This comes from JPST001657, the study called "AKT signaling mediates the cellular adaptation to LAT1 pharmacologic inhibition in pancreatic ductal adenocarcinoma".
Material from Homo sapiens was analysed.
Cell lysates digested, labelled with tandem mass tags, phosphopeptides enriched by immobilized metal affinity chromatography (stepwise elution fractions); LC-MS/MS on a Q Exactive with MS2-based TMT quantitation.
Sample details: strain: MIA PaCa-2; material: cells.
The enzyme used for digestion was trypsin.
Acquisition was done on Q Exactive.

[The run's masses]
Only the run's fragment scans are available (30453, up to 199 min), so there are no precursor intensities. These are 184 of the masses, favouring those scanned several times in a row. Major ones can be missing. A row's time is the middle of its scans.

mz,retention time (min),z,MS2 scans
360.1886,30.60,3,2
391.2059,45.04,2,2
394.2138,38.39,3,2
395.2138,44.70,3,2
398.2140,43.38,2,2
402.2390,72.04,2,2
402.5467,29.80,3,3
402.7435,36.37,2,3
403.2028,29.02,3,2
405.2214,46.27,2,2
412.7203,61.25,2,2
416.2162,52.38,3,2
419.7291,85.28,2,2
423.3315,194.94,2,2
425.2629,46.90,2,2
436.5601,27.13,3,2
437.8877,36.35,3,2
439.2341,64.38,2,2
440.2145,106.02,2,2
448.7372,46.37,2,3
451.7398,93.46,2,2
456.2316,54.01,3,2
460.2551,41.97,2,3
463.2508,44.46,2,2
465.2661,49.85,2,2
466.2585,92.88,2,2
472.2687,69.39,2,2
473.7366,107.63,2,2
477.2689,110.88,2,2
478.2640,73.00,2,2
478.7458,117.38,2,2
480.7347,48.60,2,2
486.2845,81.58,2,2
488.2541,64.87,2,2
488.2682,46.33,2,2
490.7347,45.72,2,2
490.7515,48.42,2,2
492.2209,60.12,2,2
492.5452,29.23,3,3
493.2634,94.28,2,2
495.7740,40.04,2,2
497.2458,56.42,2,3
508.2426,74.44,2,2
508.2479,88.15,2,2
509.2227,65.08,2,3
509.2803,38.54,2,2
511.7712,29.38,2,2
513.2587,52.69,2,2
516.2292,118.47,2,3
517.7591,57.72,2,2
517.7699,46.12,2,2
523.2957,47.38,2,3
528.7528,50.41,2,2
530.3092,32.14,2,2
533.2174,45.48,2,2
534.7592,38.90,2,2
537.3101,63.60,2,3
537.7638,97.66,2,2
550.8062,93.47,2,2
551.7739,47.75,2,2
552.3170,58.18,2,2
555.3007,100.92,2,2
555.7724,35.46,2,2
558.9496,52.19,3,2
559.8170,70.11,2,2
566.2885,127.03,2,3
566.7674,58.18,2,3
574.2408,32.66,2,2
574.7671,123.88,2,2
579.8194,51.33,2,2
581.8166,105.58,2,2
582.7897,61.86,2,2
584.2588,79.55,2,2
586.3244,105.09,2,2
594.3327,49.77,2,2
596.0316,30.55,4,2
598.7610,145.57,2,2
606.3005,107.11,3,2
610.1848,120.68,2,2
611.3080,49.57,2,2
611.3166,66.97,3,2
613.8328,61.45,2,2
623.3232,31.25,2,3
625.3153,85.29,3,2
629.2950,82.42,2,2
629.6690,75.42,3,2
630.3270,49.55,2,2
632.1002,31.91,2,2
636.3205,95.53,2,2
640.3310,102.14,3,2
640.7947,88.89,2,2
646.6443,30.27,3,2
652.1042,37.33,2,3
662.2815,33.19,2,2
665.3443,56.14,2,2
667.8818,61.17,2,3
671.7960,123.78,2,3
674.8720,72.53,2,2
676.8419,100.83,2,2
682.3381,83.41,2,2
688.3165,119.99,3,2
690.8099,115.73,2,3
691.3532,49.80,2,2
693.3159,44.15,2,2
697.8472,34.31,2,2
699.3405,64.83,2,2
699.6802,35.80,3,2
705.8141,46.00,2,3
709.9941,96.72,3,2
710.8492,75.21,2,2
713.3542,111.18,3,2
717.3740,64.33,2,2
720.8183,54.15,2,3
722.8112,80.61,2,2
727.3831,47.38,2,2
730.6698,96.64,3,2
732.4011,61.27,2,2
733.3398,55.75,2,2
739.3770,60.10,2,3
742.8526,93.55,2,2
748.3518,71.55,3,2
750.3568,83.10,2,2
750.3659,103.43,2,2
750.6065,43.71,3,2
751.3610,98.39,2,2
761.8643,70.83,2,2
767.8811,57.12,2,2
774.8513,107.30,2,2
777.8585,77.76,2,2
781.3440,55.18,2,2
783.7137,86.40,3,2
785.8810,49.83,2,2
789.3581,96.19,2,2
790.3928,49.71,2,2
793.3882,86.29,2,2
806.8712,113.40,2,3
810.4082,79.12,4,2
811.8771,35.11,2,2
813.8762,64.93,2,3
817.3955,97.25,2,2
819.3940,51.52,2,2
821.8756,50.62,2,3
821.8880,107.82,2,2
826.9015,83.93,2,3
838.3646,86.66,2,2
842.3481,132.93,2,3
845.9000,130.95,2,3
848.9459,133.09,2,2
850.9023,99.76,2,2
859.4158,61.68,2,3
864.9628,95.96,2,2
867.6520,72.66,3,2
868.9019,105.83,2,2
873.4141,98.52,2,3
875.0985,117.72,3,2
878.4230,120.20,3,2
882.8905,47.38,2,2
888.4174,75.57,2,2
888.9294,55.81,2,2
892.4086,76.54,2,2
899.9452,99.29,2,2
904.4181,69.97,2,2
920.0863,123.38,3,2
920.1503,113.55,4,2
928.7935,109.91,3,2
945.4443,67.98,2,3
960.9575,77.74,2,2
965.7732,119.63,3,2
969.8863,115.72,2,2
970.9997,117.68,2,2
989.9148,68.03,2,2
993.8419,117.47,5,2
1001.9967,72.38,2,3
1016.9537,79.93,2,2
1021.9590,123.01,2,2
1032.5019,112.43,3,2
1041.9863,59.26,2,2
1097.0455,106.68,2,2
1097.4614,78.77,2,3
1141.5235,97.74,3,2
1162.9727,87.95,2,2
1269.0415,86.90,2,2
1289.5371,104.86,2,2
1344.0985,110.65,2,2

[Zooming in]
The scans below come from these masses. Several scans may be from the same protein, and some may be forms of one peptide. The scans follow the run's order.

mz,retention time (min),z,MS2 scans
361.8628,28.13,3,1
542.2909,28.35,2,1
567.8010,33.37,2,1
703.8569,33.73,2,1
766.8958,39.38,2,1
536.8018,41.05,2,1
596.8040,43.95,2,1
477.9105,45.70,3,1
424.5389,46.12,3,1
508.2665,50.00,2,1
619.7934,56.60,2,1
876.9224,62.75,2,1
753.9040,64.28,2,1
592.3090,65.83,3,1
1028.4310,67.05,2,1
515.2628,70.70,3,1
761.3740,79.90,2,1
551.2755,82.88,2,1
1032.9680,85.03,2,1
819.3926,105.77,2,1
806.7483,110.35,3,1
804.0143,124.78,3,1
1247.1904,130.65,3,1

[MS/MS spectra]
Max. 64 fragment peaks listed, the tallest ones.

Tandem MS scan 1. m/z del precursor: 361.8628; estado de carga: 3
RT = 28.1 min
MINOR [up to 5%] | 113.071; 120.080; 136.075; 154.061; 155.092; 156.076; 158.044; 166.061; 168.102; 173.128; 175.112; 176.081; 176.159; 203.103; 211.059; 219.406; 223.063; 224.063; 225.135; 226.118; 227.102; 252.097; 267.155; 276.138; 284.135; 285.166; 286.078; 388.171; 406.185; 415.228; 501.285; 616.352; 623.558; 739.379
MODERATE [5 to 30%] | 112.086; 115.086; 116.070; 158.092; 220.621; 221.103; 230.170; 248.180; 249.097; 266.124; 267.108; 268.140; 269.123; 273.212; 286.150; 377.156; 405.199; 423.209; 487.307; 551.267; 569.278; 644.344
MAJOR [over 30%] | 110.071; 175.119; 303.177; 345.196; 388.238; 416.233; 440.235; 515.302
Putative peptide: (tmt)-DAVEHQR
Conf.: confident
Source protein: Kinectin (KTN1, Q86UP2)
Ion assignments: [(110.071, "Imm-H"), (112.086, "Imm-R-17"), (158.092, "y_1-17"), (175.119, "y_1"), (220.621, "y_3^2"), (230.170, "cleaved tag"), (249.097, "internal EH-18"), (266.124, "internal HQ"), (267.108, "internal EH"), (276.138, "y_4-18^2"), (285.166, "y_2-18"), (286.150, "y_2-17"), (303.177, "y_2"), (345.196, "b_1"), (388.238, "a_2"), (416.233, "b_2"), (423.209, "y_3-17"), (440.235, "y_3"), (487.307, "a_3"), (515.302, "b_3"), (551.267, "y_4-18"), (569.278, "y_4"), (616.352, "a_4"), (644.344, "b_4"), (739.379, "y_6")]

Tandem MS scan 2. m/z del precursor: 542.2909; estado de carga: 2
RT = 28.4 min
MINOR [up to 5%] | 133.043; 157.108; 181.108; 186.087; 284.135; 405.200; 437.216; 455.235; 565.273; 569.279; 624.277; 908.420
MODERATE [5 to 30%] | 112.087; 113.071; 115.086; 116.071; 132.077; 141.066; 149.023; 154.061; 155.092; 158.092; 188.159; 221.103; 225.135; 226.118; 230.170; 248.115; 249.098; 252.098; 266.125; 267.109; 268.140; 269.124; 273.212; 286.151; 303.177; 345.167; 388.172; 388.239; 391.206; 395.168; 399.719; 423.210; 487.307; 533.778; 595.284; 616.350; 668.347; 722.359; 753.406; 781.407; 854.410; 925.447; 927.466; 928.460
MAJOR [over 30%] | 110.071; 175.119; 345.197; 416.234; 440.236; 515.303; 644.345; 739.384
The same neutral mass as scan 1, at another charge and at about the same time. Shared peaks include scan 1's b_2, b_3, b_4, y_1, y_2, y_3, y_4 and y_6.
Putative peptide: (tmt)-DAVEHQR
Conf.: confident
Source protein: Kinectin (KTN1, Q86UP2)
Ion assignments: [(110.071, "Imm-H"), (112.087, "Imm-R-17"), (157.108, "y_1-18"), (158.092, "y_1-17"), (175.119, "y_1"), (230.170, "cleaved tag"), (249.098, "internal EH-18"), (266.125, "internal HQ"), (267.109, "internal EH"), (286.151, "y_2-17"), (303.177, "y_2"), (345.197, "b_1"), (388.239, "a_2"), (391.206, "b_5^2"), (395.168, "internal EHQ"), (416.234, "b_2"), (423.210, "y_3-17"), (437.216, "internal AVEH"), (440.236, "y_3"), (455.235, "b_6^2"), (487.307, "a_3"), (515.303, "b_3"), (533.778, "precursor-17^2"), (569.279, "y_4"), (616.350, "a_4"), (644.345, "b_4"), (668.347, "y_5"), (722.359, "y_6-17"), (739.384, "y_6"), (753.406, "a_5"), (781.407, "b_5")]

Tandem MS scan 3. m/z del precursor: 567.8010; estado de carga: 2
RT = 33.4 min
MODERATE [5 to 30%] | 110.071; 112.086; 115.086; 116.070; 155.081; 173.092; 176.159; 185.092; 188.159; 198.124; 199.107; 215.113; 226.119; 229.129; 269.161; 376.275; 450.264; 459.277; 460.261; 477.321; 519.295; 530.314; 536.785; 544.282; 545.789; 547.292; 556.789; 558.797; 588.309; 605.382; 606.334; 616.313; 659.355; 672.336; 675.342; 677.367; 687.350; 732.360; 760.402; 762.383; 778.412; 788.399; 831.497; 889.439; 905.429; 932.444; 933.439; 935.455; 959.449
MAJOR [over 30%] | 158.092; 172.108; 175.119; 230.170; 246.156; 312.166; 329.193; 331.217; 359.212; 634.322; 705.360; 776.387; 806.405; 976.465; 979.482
Putative peptide: (tmt)-ETSSATPGR
Conf.: confident
Source protein: AF4/FMR2 family member 4 (AFF4, Q9UHB7)
Ion assignments: [(112.086, "Imm-R-17"), (155.081, "internal PG"), (158.092, "y_1-17"), (173.092, "internal AT"), (175.119, "y_1"), (199.107, "internal TP"), (215.113, "y_2-17"), (230.170, "cleaved tag"), (312.166, "y_3-17"), (329.193, "y_3"), (331.217, "a_1"), (359.212, "b_1"), (460.261, "b_2"), (519.295, "a_3"), (547.292, "b_3"), (558.797, "precursor-18^2"), (588.309, "y_6"), (616.313, "b_4-18"), (634.322, "b_4"), (675.342, "y_7"), (677.367, "a_5"), (687.350, "b_5-18"), (705.360, "b_5"), (776.387, "y_8"), (778.412, "a_6"), (788.399, "b_6-18"), (806.405, "b_6")]

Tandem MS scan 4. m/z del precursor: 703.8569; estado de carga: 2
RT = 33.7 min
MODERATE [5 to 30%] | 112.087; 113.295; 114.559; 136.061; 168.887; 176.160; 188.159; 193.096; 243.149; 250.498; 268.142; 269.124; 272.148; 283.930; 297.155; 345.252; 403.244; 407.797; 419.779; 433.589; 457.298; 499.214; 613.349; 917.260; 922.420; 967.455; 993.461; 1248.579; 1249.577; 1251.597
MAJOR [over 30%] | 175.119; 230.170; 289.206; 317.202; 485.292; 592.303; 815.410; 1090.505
Putative peptide: (tmt)-SPAQSDSTTQR
Conf.: confident
Source protein: AF4/FMR2 family member 4 (AFF4, Q9UHB7)
Ion assignments: [(112.087, "Imm-R-17"), (175.119, "y_1"), (230.170, "cleaved tag"), (289.206, "a_1"), (297.155, "internal PAQ"), (317.202, "b_1"), (457.298, "a_3"), (485.292, "b_3"), (499.214, "internal PAQSD"), (592.303, "y_5"), (613.349, "b_4"), (815.410, "b_6"), (922.420, "y_8"), (993.461, "y_9"), (1090.505, "y_10")]

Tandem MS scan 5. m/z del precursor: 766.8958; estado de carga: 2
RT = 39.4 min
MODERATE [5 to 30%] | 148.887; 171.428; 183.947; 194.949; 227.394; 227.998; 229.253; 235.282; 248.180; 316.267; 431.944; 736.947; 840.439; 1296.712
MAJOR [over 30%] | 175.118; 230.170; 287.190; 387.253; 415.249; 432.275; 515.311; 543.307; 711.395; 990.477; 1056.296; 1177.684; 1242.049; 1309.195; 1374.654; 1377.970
Putative peptide: (tmt)-GQQPAEATASTSR
Conf.: confident
Source protein: Paraneoplastic antigen-like protein 8A (PNMA8A, Q86V59)
Ion assignments: [(175.118, "y_1"), (230.170, "cleaved tag"), (287.190, "b_1"), (387.253, "a_2"), (415.249, "b_2"), (515.311, "a_3"), (543.307, "b_3"), (711.395, "b_5"), (840.439, "b_6"), (990.477, "y_10")]

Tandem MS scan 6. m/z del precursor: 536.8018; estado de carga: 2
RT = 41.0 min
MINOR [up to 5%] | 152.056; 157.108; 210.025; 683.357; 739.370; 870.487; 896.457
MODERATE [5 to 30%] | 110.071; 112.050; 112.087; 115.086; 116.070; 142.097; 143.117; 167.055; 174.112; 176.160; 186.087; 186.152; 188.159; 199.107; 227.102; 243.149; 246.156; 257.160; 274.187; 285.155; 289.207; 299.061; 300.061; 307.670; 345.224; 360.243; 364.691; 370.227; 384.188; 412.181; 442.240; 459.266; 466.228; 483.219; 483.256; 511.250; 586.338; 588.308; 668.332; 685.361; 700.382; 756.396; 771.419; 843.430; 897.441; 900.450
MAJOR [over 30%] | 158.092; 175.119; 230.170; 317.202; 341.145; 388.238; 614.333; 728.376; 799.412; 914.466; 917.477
Putative peptide: (tmt)-ASPEAAAAR
Conf.: likely
Alternatives: (tmt)-SAPEAAAAR - unlikely
Source protein: Protein KRBA1 (KRBA1, A5PL33), if the peptide is right
Ion assignments (first sequence): [(112.087, "Imm-R-17"), (157.108, "y_1-18"), (158.092, "y_1-17"), (175.119, "y_1"), (230.170, "cleaved tag"), (246.156, "y_2"), (285.155, "internal AAAA"), (360.243, "a_2"), (370.227, "b_2-18"), (388.238, "b_2"), (442.240, "y_5-17"), (459.266, "y_5"), (511.250, "internal PEAAAA"), (586.338, "a_4"), (588.308, "y_6"), (614.333, "b_4"), (668.332, "y_7-17")]

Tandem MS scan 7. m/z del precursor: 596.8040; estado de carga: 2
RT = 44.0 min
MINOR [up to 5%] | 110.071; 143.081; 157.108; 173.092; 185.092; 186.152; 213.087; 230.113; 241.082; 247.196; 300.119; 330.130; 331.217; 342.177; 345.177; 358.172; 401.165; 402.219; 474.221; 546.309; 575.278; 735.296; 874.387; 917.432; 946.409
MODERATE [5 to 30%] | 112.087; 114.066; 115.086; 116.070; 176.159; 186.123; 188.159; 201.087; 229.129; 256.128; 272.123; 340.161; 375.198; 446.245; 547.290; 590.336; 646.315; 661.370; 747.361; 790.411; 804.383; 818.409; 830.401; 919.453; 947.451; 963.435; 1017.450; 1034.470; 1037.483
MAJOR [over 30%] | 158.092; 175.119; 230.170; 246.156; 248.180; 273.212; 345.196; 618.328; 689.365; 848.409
Putative peptide: (tmt)-WMAEAEAR
Conf.: confident
Source protein: POU domain, class 6, transcription factor 2 (POU6F2, P78424)
Ion assignments: [(112.087, "Imm-R-17"), (157.108, "y_1-18"), (158.092, "y_1-17"), (175.119, "y_1"), (229.129, "y_2-17"), (230.170, "cleaved tag"), (246.156, "y_2"), (272.123, "internal AEA"), (330.130, "internal EAE"), (358.172, "y_3-17"), (375.198, "y_3"), (401.165, "internal AEAE"), (547.290, "b_2"), (575.278, "y_5"), (590.336, "a_3"), (618.328, "b_3"), (646.315, "y_6"), (790.411, "a_5"), (818.409, "b_5"), (919.453, "a_6"), (947.451, "b_6")]

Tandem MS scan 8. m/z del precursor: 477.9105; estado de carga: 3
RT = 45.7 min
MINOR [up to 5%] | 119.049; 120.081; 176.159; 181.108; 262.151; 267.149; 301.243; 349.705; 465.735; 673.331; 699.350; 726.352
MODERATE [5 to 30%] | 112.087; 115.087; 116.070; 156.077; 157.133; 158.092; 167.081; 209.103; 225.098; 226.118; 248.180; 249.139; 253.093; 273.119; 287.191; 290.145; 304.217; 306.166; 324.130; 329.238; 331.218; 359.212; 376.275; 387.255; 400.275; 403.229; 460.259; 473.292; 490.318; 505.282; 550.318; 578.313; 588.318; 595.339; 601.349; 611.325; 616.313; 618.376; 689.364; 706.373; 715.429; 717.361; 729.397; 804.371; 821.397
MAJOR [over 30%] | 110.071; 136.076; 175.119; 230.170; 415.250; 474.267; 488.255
Putative peptide: (tmt)-GQYQDHAIDR
Conf.: confident
Source protein: Scaffold attachment factor B2 (SAFB2, Q14151)
Ion assignments: [(110.071, "Imm-H"), (112.087, "Imm-R-17"), (136.076, "Imm-Y"), (158.092, "y_1-17"), (175.119, "y_1"), (181.108, "internal HA-28"), (209.103, "internal HA"), (225.098, "internal DH-28"), (230.170, "cleaved tag"), (253.093, "internal DH"), (273.119, "y_2-17"), (287.191, "b_1"), (290.145, "y_2"), (306.166, "y_5^2"), (324.130, "internal DHA"), (387.255, "a_2"), (403.229, "y_3"), (415.250, "b_2"), (474.267, "y_4"), (550.318, "a_3"), (578.313, "b_3"), (611.325, "y_5"), (706.373, "b_4"), (726.352, "y_6"), (804.371, "b_5-17"), (821.397, "b_5")]

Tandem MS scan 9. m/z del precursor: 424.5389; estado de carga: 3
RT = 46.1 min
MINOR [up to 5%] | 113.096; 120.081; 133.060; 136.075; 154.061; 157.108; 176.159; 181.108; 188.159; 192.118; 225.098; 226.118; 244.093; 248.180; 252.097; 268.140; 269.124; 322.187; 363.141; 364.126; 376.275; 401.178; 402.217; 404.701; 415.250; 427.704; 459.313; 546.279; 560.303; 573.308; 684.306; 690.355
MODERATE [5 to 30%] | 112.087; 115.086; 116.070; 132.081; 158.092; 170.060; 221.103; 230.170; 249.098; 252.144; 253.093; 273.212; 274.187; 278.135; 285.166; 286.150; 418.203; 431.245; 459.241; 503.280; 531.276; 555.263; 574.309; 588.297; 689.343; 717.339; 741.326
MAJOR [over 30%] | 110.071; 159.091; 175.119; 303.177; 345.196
Putative peptide: (tmt)-DWGEHN(deam)QR
Conf.: confident
Source protein: Scaffold attachment factor B2 (SAFB2, Q14151)
Ion assignments: [(110.071, "Imm-H"), (112.087, "Imm-R-17"), (157.108, "y_1-18"), (158.092, "y_1-17"), (159.091, "Imm-W"), (175.119, "y_1"), (225.098, "internal HN(deam)-28"), (230.170, "cleaved tag"), (244.093, "internal N(deam)Q"), (253.093, "internal HN(deam)"), (278.135, "y_4^2"), (285.166, "y_2-18"), (286.150, "y_2-17"), (303.177, "y_2"), (345.196, "b_1"), (401.178, "y_3-17"), (418.203, "y_3"), (427.704, "b_5^2"), (503.280, "a_2"), (531.276, "b_2"), (555.263, "y_4"), (560.303, "a_3"), (588.297, "b_3"), (684.306, "y_5"), (689.343, "a_4"), (717.339, "b_4"), (741.326, "y_6")]

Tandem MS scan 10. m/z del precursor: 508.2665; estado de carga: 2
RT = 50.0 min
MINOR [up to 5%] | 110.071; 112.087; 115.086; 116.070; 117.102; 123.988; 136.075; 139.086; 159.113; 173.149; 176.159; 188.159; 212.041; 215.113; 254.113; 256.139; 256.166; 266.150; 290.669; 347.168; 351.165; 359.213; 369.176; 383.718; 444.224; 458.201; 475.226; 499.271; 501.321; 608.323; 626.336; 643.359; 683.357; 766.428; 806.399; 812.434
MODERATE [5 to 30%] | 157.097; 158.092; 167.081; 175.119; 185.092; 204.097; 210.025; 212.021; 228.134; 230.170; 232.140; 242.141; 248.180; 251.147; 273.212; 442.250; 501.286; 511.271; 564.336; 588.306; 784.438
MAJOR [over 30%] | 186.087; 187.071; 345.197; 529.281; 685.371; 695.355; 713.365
Putative peptide: (tmt)-DPSPSVQG
Conf.: confident
Source protein: Clustered mitochondria protein homolog (CLUH, O75153)
Ion assignments: [(157.097, "internal PS-28"), (167.081, "internal PS-18"), (185.092, "internal PS"), (186.087, "y_2-18"), (187.071, "y_2-17"), (204.097, "y_2"), (228.134, "internal VQ"), (230.170, "cleaved tag"), (345.197, "b_1"), (369.176, "internal PSPS"), (442.250, "b_2"), (501.286, "a_3"), (511.271, "b_3-18"), (529.281, "b_3"), (608.323, "b_4-18"), (626.336, "b_4"), (685.371, "a_5"), (695.355, "b_5-18"), (713.365, "b_5"), (784.438, "a_6"), (812.434, "b_6")]

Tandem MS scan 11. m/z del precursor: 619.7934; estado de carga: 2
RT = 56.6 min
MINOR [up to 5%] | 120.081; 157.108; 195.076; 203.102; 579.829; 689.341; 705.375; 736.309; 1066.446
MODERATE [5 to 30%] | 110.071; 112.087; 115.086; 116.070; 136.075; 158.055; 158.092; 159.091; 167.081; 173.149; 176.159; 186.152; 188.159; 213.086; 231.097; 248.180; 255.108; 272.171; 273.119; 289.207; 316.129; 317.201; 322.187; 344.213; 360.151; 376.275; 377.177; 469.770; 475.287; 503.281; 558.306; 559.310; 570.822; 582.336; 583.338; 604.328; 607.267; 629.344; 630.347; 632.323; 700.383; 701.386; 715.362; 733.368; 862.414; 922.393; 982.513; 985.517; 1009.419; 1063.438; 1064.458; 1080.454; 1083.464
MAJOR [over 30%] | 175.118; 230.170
Putative peptide: (tmt)-SWETESDR
Conf.: confident
Source protein: Ubiquitin carboxyl-terminal hydrolase 24 (USP24, Q9UPU5)
Ion assignments: [(112.087, "Imm-R-17"), (157.108, "y_1-18"), (158.092, "y_1-17"), (159.091, "Imm-W"), (175.118, "y_1"), (203.102, "internal ET-28"), (213.086, "internal ET-18"), (230.170, "cleaved tag"), (231.097, "internal ET"), (273.119, "y_2-17"), (289.207, "a_1"), (316.129, "internal WE"), (317.201, "b_1"), (360.151, "y_3-17"), (377.177, "y_3"), (475.287, "a_2"), (503.281, "b_2"), (604.328, "a_3"), (607.267, "y_5"), (632.323, "b_3"), (705.375, "a_4"), (715.362, "b_4-18"), (733.368, "b_4"), (736.309, "y_6"), (862.414, "b_5"), (922.393, "y_7")]

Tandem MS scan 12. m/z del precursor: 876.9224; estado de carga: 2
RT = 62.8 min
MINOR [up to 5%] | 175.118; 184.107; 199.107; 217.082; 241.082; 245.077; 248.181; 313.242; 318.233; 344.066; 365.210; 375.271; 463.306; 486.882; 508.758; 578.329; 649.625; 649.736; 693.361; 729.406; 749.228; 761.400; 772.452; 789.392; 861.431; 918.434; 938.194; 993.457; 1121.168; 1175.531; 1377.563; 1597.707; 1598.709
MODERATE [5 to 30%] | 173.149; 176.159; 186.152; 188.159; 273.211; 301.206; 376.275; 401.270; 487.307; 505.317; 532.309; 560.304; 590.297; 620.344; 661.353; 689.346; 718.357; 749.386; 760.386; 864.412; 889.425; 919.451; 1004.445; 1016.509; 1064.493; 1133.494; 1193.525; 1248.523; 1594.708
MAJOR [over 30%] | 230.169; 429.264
Putative peptide: (tmt)-AQMEAEDEDEK(tmt)
Conf.: confident
Source protein: RUN and FYVE domain-containing protein 2 (RUFY2, Q8WXA3)
Ion assignments: [(217.082, "internal ED-28"), (230.169, "cleaved tag"), (245.077, "internal ED"), (273.211, "a_1"), (301.206, "b_1"), (376.275, "y_1"), (401.270, "a_2"), (429.264, "b_2"), (487.307, "y_2-18"), (505.317, "y_2"), (532.309, "a_3"), (560.304, "b_3"), (620.344, "y_3"), (661.353, "a_4"), (689.346, "b_4"), (749.386, "y_4"), (760.386, "b_5"), (861.431, "a_6"), (864.412, "y_5"), (889.425, "b_6"), (993.457, "y_6"), (1004.445, "b_7"), (1064.493, "y_7"), (1133.494, "b_8"), (1175.531, "y_8-18"), (1193.525, "y_8"), (1248.523, "b_9"), (1377.563, "b_10")]

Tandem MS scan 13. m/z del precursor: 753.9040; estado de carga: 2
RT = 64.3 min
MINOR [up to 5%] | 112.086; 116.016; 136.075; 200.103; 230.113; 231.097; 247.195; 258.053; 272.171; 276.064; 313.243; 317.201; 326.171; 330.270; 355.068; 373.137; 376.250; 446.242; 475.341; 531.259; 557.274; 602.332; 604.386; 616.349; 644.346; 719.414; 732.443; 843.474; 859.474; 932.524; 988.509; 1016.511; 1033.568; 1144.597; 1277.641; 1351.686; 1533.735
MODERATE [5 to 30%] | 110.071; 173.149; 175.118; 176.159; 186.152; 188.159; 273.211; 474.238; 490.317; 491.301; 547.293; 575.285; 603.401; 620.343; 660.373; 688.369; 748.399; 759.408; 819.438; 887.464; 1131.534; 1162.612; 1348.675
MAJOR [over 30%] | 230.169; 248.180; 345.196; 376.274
Putative peptide: (tmt)-N(deam)ETIAQEDK(tmt)
Conf.: confident
Source protein: Nuclear pore complex protein Nup133 (NUP133, Q8WUM0)
Ion assignments: [(200.103, "internal AQ"), (230.169, "cleaved tag"), (231.097, "internal ET"), (317.201, "a_1"), (345.196, "b_1"), (373.137, "internal QED"), (376.274, "y_1"), (446.242, "a_2"), (474.238, "b_2"), (491.301, "y_2"), (547.293, "a_3"), (557.274, "b_3-18"), (575.285, "b_3"), (602.332, "y_3-18"), (620.343, "y_3"), (660.373, "a_4"), (688.369, "b_4"), (748.399, "y_4"), (759.408, "b_5"), (819.438, "y_5"), (859.474, "a_6"), (887.464, "b_6"), (932.524, "y_6"), (988.509, "a_7"), (1016.511, "b_7"), (1033.568, "y_7"), (1131.534, "b_8"), (1144.597, "y_8-18"), (1162.612, "y_8")]

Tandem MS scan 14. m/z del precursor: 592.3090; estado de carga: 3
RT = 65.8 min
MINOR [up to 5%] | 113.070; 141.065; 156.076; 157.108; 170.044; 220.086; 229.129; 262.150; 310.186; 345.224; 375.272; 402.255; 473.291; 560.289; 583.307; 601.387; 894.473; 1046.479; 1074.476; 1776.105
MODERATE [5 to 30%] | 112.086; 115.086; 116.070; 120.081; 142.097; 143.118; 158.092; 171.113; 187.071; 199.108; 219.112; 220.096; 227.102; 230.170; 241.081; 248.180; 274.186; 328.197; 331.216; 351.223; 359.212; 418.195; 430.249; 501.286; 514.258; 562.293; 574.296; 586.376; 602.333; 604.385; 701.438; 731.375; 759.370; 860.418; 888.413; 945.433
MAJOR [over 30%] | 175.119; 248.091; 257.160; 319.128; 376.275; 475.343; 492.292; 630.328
Putative peptide: (tmt)-EAAEEEGEPEVK(tmt)
Conf.: confident
Source protein: Tyrosyl-DNA phosphodiesterase 2 (TDP2, O95551)
Ion assignments: [(230.170, "cleaved tag"), (331.216, "a_1"), (351.223, "y_4^2"), (359.212, "b_1"), (376.275, "y_1"), (402.255, "a_2"), (430.249, "b_2"), (473.291, "a_3"), (475.343, "y_2"), (501.286, "b_3"), (586.376, "y_3-18"), (602.333, "a_4"), (604.385, "y_3"), (630.328, "b_4"), (701.438, "y_4"), (731.375, "a_5"), (759.370, "b_5"), (860.418, "a_6"), (888.413, "b_6"), (945.433, "b_7"), (1046.479, "a_8"), (1074.476, "b_8")]

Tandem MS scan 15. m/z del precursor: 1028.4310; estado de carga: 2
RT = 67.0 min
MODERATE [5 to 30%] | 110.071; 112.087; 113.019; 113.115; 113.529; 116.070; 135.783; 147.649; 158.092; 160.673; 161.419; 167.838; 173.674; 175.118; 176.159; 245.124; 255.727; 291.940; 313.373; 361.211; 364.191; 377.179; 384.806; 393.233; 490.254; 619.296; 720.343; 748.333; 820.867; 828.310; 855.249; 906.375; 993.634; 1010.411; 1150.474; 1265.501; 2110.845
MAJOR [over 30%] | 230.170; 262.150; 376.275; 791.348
Putative peptide: (tmt)-MEEEGTEDN(deam)GLEDDSR
Conf.: probable
Source protein: Scaffold attachment factor B2 (SAFB2, Q14151)
Ion assignments: [(112.087, "Imm-R-17"), (158.092, "y_1-17"), (175.118, "y_1"), (230.170, "cleaved tag"), (245.124, "y_2-17"), (262.150, "y_2"), (361.211, "b_1"), (377.179, "y_3"), (490.254, "b_2"), (619.296, "b_3"), (720.343, "a_4"), (748.333, "b_4"), (791.348, "y_7"), (906.375, "y_8"), (1150.474, "b_8"), (1265.501, "b_9")]

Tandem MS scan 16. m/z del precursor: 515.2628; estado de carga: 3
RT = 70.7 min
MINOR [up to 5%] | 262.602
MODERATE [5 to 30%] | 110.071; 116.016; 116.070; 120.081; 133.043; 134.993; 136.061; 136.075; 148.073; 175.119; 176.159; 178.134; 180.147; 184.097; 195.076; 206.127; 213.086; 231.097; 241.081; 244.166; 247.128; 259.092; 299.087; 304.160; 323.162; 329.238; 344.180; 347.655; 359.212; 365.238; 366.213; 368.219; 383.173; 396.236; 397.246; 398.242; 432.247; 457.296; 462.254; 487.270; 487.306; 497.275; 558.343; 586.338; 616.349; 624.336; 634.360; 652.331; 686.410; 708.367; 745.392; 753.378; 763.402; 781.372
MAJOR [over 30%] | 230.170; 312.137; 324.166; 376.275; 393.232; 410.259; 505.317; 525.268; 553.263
Putative peptide: (tmt)-YC(cam)VEEEEK(tmt)
Conf.: confident
Source protein: General transcription factor II-I (GTF2I, P78347)
Ion assignments: [(133.043, "Imm-C(cam)"), (136.075, "Imm-Y"), (230.170, "cleaved tag"), (231.097, "internal EE-28"), (241.081, "internal EE-18"), (259.092, "internal EE"), (365.238, "a_1"), (376.275, "y_1"), (393.232, "b_1"), (487.306, "y_2-18"), (505.317, "y_2"), (525.268, "a_2"), (553.263, "b_2"), (616.349, "y_3-18"), (624.336, "a_3"), (634.360, "y_3"), (652.331, "b_3"), (745.392, "y_4-18"), (753.378, "a_4"), (763.402, "y_4"), (781.372, "b_4")]

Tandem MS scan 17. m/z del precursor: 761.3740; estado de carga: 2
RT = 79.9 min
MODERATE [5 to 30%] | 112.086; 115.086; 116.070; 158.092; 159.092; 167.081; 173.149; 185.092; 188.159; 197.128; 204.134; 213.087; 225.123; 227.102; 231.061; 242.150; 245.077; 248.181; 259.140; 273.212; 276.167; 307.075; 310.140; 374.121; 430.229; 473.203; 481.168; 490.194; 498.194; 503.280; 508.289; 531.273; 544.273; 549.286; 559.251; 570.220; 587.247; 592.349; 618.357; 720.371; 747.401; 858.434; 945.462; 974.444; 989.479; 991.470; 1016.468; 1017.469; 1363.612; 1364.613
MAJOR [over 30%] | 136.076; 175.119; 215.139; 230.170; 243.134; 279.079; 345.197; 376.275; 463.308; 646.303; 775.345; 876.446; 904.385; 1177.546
Putative peptide: (tmt)-DWN(deam)EELQTTR
Conf.: confident
Source protein: Clustered mitochondria protein homolog (CLUH, O75153)
Ion assignments: [(112.086, "Imm-R-17"), (158.092, "y_1-17"), (159.092, "Imm-W"), (175.119, "y_1"), (215.139, "internal EL-28"), (225.123, "internal EL-18"), (230.170, "cleaved tag"), (242.150, "internal LQ"), (243.134, "internal EL"), (245.077, "internal N(deam)E"), (259.140, "y_2-17"), (276.167, "y_2"), (345.197, "b_1"), (374.121, "internal N(deam)EE"), (503.280, "a_2"), (531.273, "b_2"), (618.357, "y_5"), (646.303, "b_3"), (747.401, "y_6"), (775.345, "b_4"), (858.434, "y_7-18"), (876.446, "y_7"), (904.385, "b_5"), (974.444, "y_8-17"), (989.479, "a_6"), (991.470, "y_8"), (1017.469, "b_6"), (1177.546, "y_9")]

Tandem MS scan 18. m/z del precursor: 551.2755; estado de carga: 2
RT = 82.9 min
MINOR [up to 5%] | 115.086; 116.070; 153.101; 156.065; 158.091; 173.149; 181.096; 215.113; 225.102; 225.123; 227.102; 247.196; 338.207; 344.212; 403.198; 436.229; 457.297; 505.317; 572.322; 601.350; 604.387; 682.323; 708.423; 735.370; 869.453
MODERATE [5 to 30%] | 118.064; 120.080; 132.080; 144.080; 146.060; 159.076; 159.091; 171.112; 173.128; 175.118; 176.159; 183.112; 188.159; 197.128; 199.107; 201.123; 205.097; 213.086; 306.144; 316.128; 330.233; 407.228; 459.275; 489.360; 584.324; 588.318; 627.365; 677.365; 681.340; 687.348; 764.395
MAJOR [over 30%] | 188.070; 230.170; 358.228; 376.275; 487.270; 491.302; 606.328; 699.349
Putative peptide: (tmt)-QEPDPTW
Conf.: confident
Source protein: General transcription factor II-I (GTF2I, P78347)
Ion assignments: [(159.091, "Imm-W"), (205.097, "y_1"), (230.170, "cleaved tag"), (306.144, "y_2"), (330.233, "a_1"), (358.228, "b_1"), (403.198, "y_3"), (459.275, "a_2"), (487.270, "b_2"), (584.324, "b_3"), (681.340, "b_4-18"), (682.323, "b_4-17"), (699.349, "b_4")]

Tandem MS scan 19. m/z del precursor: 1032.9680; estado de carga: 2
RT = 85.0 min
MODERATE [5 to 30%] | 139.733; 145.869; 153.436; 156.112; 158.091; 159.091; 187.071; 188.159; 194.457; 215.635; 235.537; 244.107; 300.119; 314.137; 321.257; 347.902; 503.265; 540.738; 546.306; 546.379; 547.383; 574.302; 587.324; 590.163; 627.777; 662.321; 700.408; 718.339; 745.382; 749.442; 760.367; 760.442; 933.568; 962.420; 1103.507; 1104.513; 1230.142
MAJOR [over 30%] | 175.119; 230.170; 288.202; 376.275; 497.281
Putative peptide: (tmt)-GESAADSDGWDSAPSDLR
Conf.: probable
Source protein: PHD finger protein 23 (PHF23, Q9BUL5)
Ion assignments: [(158.091, "y_1-17"), (159.091, "Imm-W"), (175.119, "y_1"), (187.071, "internal AD"), (230.170, "cleaved tag"), (244.107, "internal GW"), (288.202, "y_2"), (300.119, "internal PSD"), (503.265, "b_3"), (546.306, "a_4"), (574.302, "b_4"), (745.382, "y_7"), (760.367, "b_6"), (962.420, "b_8"), (1103.507, "y_10"), (1104.513, "y_10 M+1")]

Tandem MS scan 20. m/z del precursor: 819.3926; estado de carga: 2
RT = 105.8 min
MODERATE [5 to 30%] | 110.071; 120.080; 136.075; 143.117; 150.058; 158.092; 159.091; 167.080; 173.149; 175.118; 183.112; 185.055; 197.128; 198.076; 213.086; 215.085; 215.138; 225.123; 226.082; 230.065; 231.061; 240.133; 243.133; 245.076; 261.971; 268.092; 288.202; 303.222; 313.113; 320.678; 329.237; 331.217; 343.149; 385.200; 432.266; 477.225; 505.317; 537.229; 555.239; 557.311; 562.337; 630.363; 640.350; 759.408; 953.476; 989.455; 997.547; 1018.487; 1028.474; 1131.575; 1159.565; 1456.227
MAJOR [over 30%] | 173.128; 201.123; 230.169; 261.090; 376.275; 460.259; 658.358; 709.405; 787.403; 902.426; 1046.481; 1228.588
Putative peptide: (tmt)-TEPTEDSGISLEM
Conf.: confident
Source protein: General transcription factor II-I (GTF2I, P78347)
Ion assignments: [(150.058, "y_1"), (173.128, "internal IS-28"), (183.112, "internal IS-18"), (201.123, "internal IS"), (215.138, "internal LE-28"), (225.123, "internal LE-18"), (230.169, "cleaved tag"), (243.133, "internal LE"), (245.076, "internal ED"), (261.090, "y_2-18"), (303.222, "a_1"), (331.217, "b_1"), (432.266, "a_2"), (460.259, "b_2"), (557.311, "b_3"), (630.363, "a_4"), (640.350, "b_4-18"), (658.358, "b_4"), (759.408, "a_5"), (787.403, "b_5"), (902.426, "b_6"), (989.455, "b_7"), (1018.487, "a_8"), (1028.474, "b_8-18"), (1046.481, "b_8"), (1131.575, "a_9"), (1159.565, "b_9"), (1228.588, "b_10-18")]

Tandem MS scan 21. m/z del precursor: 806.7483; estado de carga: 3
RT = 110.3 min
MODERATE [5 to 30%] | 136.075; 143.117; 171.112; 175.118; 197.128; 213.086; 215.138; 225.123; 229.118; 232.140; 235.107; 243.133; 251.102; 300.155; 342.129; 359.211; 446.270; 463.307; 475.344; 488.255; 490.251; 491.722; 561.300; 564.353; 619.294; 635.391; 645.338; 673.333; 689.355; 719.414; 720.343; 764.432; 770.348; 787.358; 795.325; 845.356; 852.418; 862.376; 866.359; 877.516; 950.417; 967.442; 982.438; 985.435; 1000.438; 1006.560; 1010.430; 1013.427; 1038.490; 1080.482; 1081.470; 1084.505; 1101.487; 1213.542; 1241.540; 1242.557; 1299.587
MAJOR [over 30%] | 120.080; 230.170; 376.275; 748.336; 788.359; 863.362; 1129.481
Putative peptide: (tmt)-EEGQDPDEIGIELEATSK(tmt)
Conf.: confident
Source protein: Scaffold attachment factor B2 (SAFB2, Q14151)
Ion assignments: [(230.170, "cleaved tag"), (300.155, "internal EIG"), (342.129, "internal PDE"), (359.211, "b_1"), (376.275, "y_1"), (463.307, "y_2"), (488.255, "b_2"), (564.353, "y_3"), (635.391, "y_4"), (645.338, "a_4"), (673.333, "b_4"), (764.432, "y_5"), (770.348, "b_5-18"), (788.359, "b_5"), (877.516, "y_6"), (1000.438, "b_7"), (1006.560, "y_7"), (1101.487, "a_8"), (1129.481, "b_8"), (1242.557, "b_9"), (1299.587, "b_10")]

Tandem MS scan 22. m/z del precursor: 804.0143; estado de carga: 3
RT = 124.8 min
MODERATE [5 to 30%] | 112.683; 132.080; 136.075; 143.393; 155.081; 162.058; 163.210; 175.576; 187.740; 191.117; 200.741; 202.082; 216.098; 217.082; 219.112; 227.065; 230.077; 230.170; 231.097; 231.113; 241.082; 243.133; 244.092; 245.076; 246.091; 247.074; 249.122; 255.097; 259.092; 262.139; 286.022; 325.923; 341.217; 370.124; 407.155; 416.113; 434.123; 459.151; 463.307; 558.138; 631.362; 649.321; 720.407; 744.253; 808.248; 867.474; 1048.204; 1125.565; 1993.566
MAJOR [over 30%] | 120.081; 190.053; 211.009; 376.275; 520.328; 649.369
Putative peptide: (ac)-M(ox)EDMNEYSNIEEFAEGSK(tmt)
Conf.: confident
Source protein: Heterogeneous nuclear ribonucleoprotein D-like (HNRNPDL, O14979)
Ion assignments: [(120.081, "Imm-F"), (136.075, "Imm-Y"), (162.058, "a_1"), (190.053, "b_1"), (191.117, "internal FA-28"), (202.082, "internal SN"), (216.098, "internal NE-28"), (217.082, "internal ED-28"), (219.112, "internal FA"), (227.065, "internal ED-18"), (230.170, "cleaved tag"), (231.097, "internal EE-28"), (241.082, "internal EE-18"), (243.133, "internal IE"), (244.092, "internal NE"), (245.076, "internal ED"), (246.091, "internal MN"), (247.074, "internal DM"), (255.097, "b_2-64"), (259.092, "internal EE"), (370.124, "b_3-64"), (376.275, "y_1"), (407.155, "internal NEY"), (416.113, "b_3-18"), (434.123, "b_3"), (463.307, "y_2"), (520.328, "y_3"), (631.362, "y_4-18"), (649.369, "y_4"), (720.407, "y_5"), (744.253, "b_6-64"), (808.248, "b_6"), (867.474, "y_6"), (1125.565, "y_8")]

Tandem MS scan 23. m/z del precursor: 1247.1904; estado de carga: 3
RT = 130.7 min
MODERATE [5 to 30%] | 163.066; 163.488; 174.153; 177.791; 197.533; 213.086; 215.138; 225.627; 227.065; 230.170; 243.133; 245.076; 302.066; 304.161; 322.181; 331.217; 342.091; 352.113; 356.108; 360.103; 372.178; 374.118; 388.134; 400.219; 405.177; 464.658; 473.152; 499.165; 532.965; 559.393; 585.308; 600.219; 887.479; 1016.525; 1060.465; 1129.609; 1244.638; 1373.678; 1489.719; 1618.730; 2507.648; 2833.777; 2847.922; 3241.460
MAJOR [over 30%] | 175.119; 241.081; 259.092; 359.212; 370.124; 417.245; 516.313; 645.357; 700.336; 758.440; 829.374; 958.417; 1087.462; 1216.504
Putative peptide: no peptide assigned

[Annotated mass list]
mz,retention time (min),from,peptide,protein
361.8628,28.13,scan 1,(tmt)-DAVEHQR,KTN1
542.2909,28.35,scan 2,(tmt)-DAVEHQR,KTN1
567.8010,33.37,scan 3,(tmt)-ETSSATPGR,AFF4
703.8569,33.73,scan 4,(tmt)-SPAQSDSTTQR,AFF4
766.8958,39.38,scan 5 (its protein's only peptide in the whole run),(tmt)-GQQPAEATASTSR,PNMA8A (rests on one peptide)
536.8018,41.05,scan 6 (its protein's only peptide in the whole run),(tmt)-ASPEAAAAR (uncertain),"KRBA1, if the peptide is right (rests on one peptide)"
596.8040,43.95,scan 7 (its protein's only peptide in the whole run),(tmt)-WMAEAEAR,POU6F2 (rests on one peptide)
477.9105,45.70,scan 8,(tmt)-GQYQDHAIDR,SAFB2
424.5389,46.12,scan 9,(tmt)-DWGEHN(deam)QR,SAFB2
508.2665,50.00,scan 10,(tmt)-DPSPSVQG,CLUH
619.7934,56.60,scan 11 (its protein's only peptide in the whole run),(tmt)-SWETESDR,USP24 (rests on one peptide)
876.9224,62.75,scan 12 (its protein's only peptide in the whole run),(tmt)-AQMEAEDEDEK(tmt),RUFY2 (rests on one peptide)
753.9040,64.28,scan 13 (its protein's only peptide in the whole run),(tmt)-N(deam)ETIAQEDK(tmt),NUP133 (rests on one peptide)
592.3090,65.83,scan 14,(tmt)-EAAEEEGEPEVK(tmt),TDP2
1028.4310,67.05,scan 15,(tmt)-MEEEGTEDN(deam)GLEDDSR,SAFB2
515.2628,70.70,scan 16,(tmt)-YC(cam)VEEEEK(tmt),GTF2I
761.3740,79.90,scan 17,(tmt)-DWN(deam)EELQTTR,CLUH
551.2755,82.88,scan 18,(tmt)-QEPDPTW,GTF2I
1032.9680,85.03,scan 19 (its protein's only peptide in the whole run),(tmt)-GESAADSDGWDSAPSDLR,PHF23 (rests on one peptide)
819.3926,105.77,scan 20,(tmt)-TEPTEDSGISLEM,GTF2I
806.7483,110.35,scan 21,(tmt)-EEGQDPDEIGIELEATSK(tmt),SAFB2
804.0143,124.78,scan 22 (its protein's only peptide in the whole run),(ac)-M(ox)EDMNEYSNIEEFAEGSK(tmt),HNRNPDL (rests on one peptide)
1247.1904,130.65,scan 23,no label,-

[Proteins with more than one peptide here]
- Scans 3 and 4: 2 peptides of AF4/FMR2 family member 4 (AFF4, Q9UHB7). These scans cover residues 523-531 and 549-559 of its 1163 residues.
- Scans 8, 9, 15 and 21: 4 peptides of Scaffold attachment factor B2 (SAFB2, Q14151). These scans cover residues 66-83, 95-110, 774-783 and 846-853 of its 953 residues.
- Scans 10 and 17: 2 peptides of Clustered mitochondria protein homolog (CLUH, O75153). These scans cover residues 356-365 and 1302-1309 of its 1309 residues.
- Scans 16, 18 and 20: 3 peptides of General transcription factor II-I (GTF2I, P78347). These scans cover residues 79-86, 222-234 and 992-998 of its 998 residues.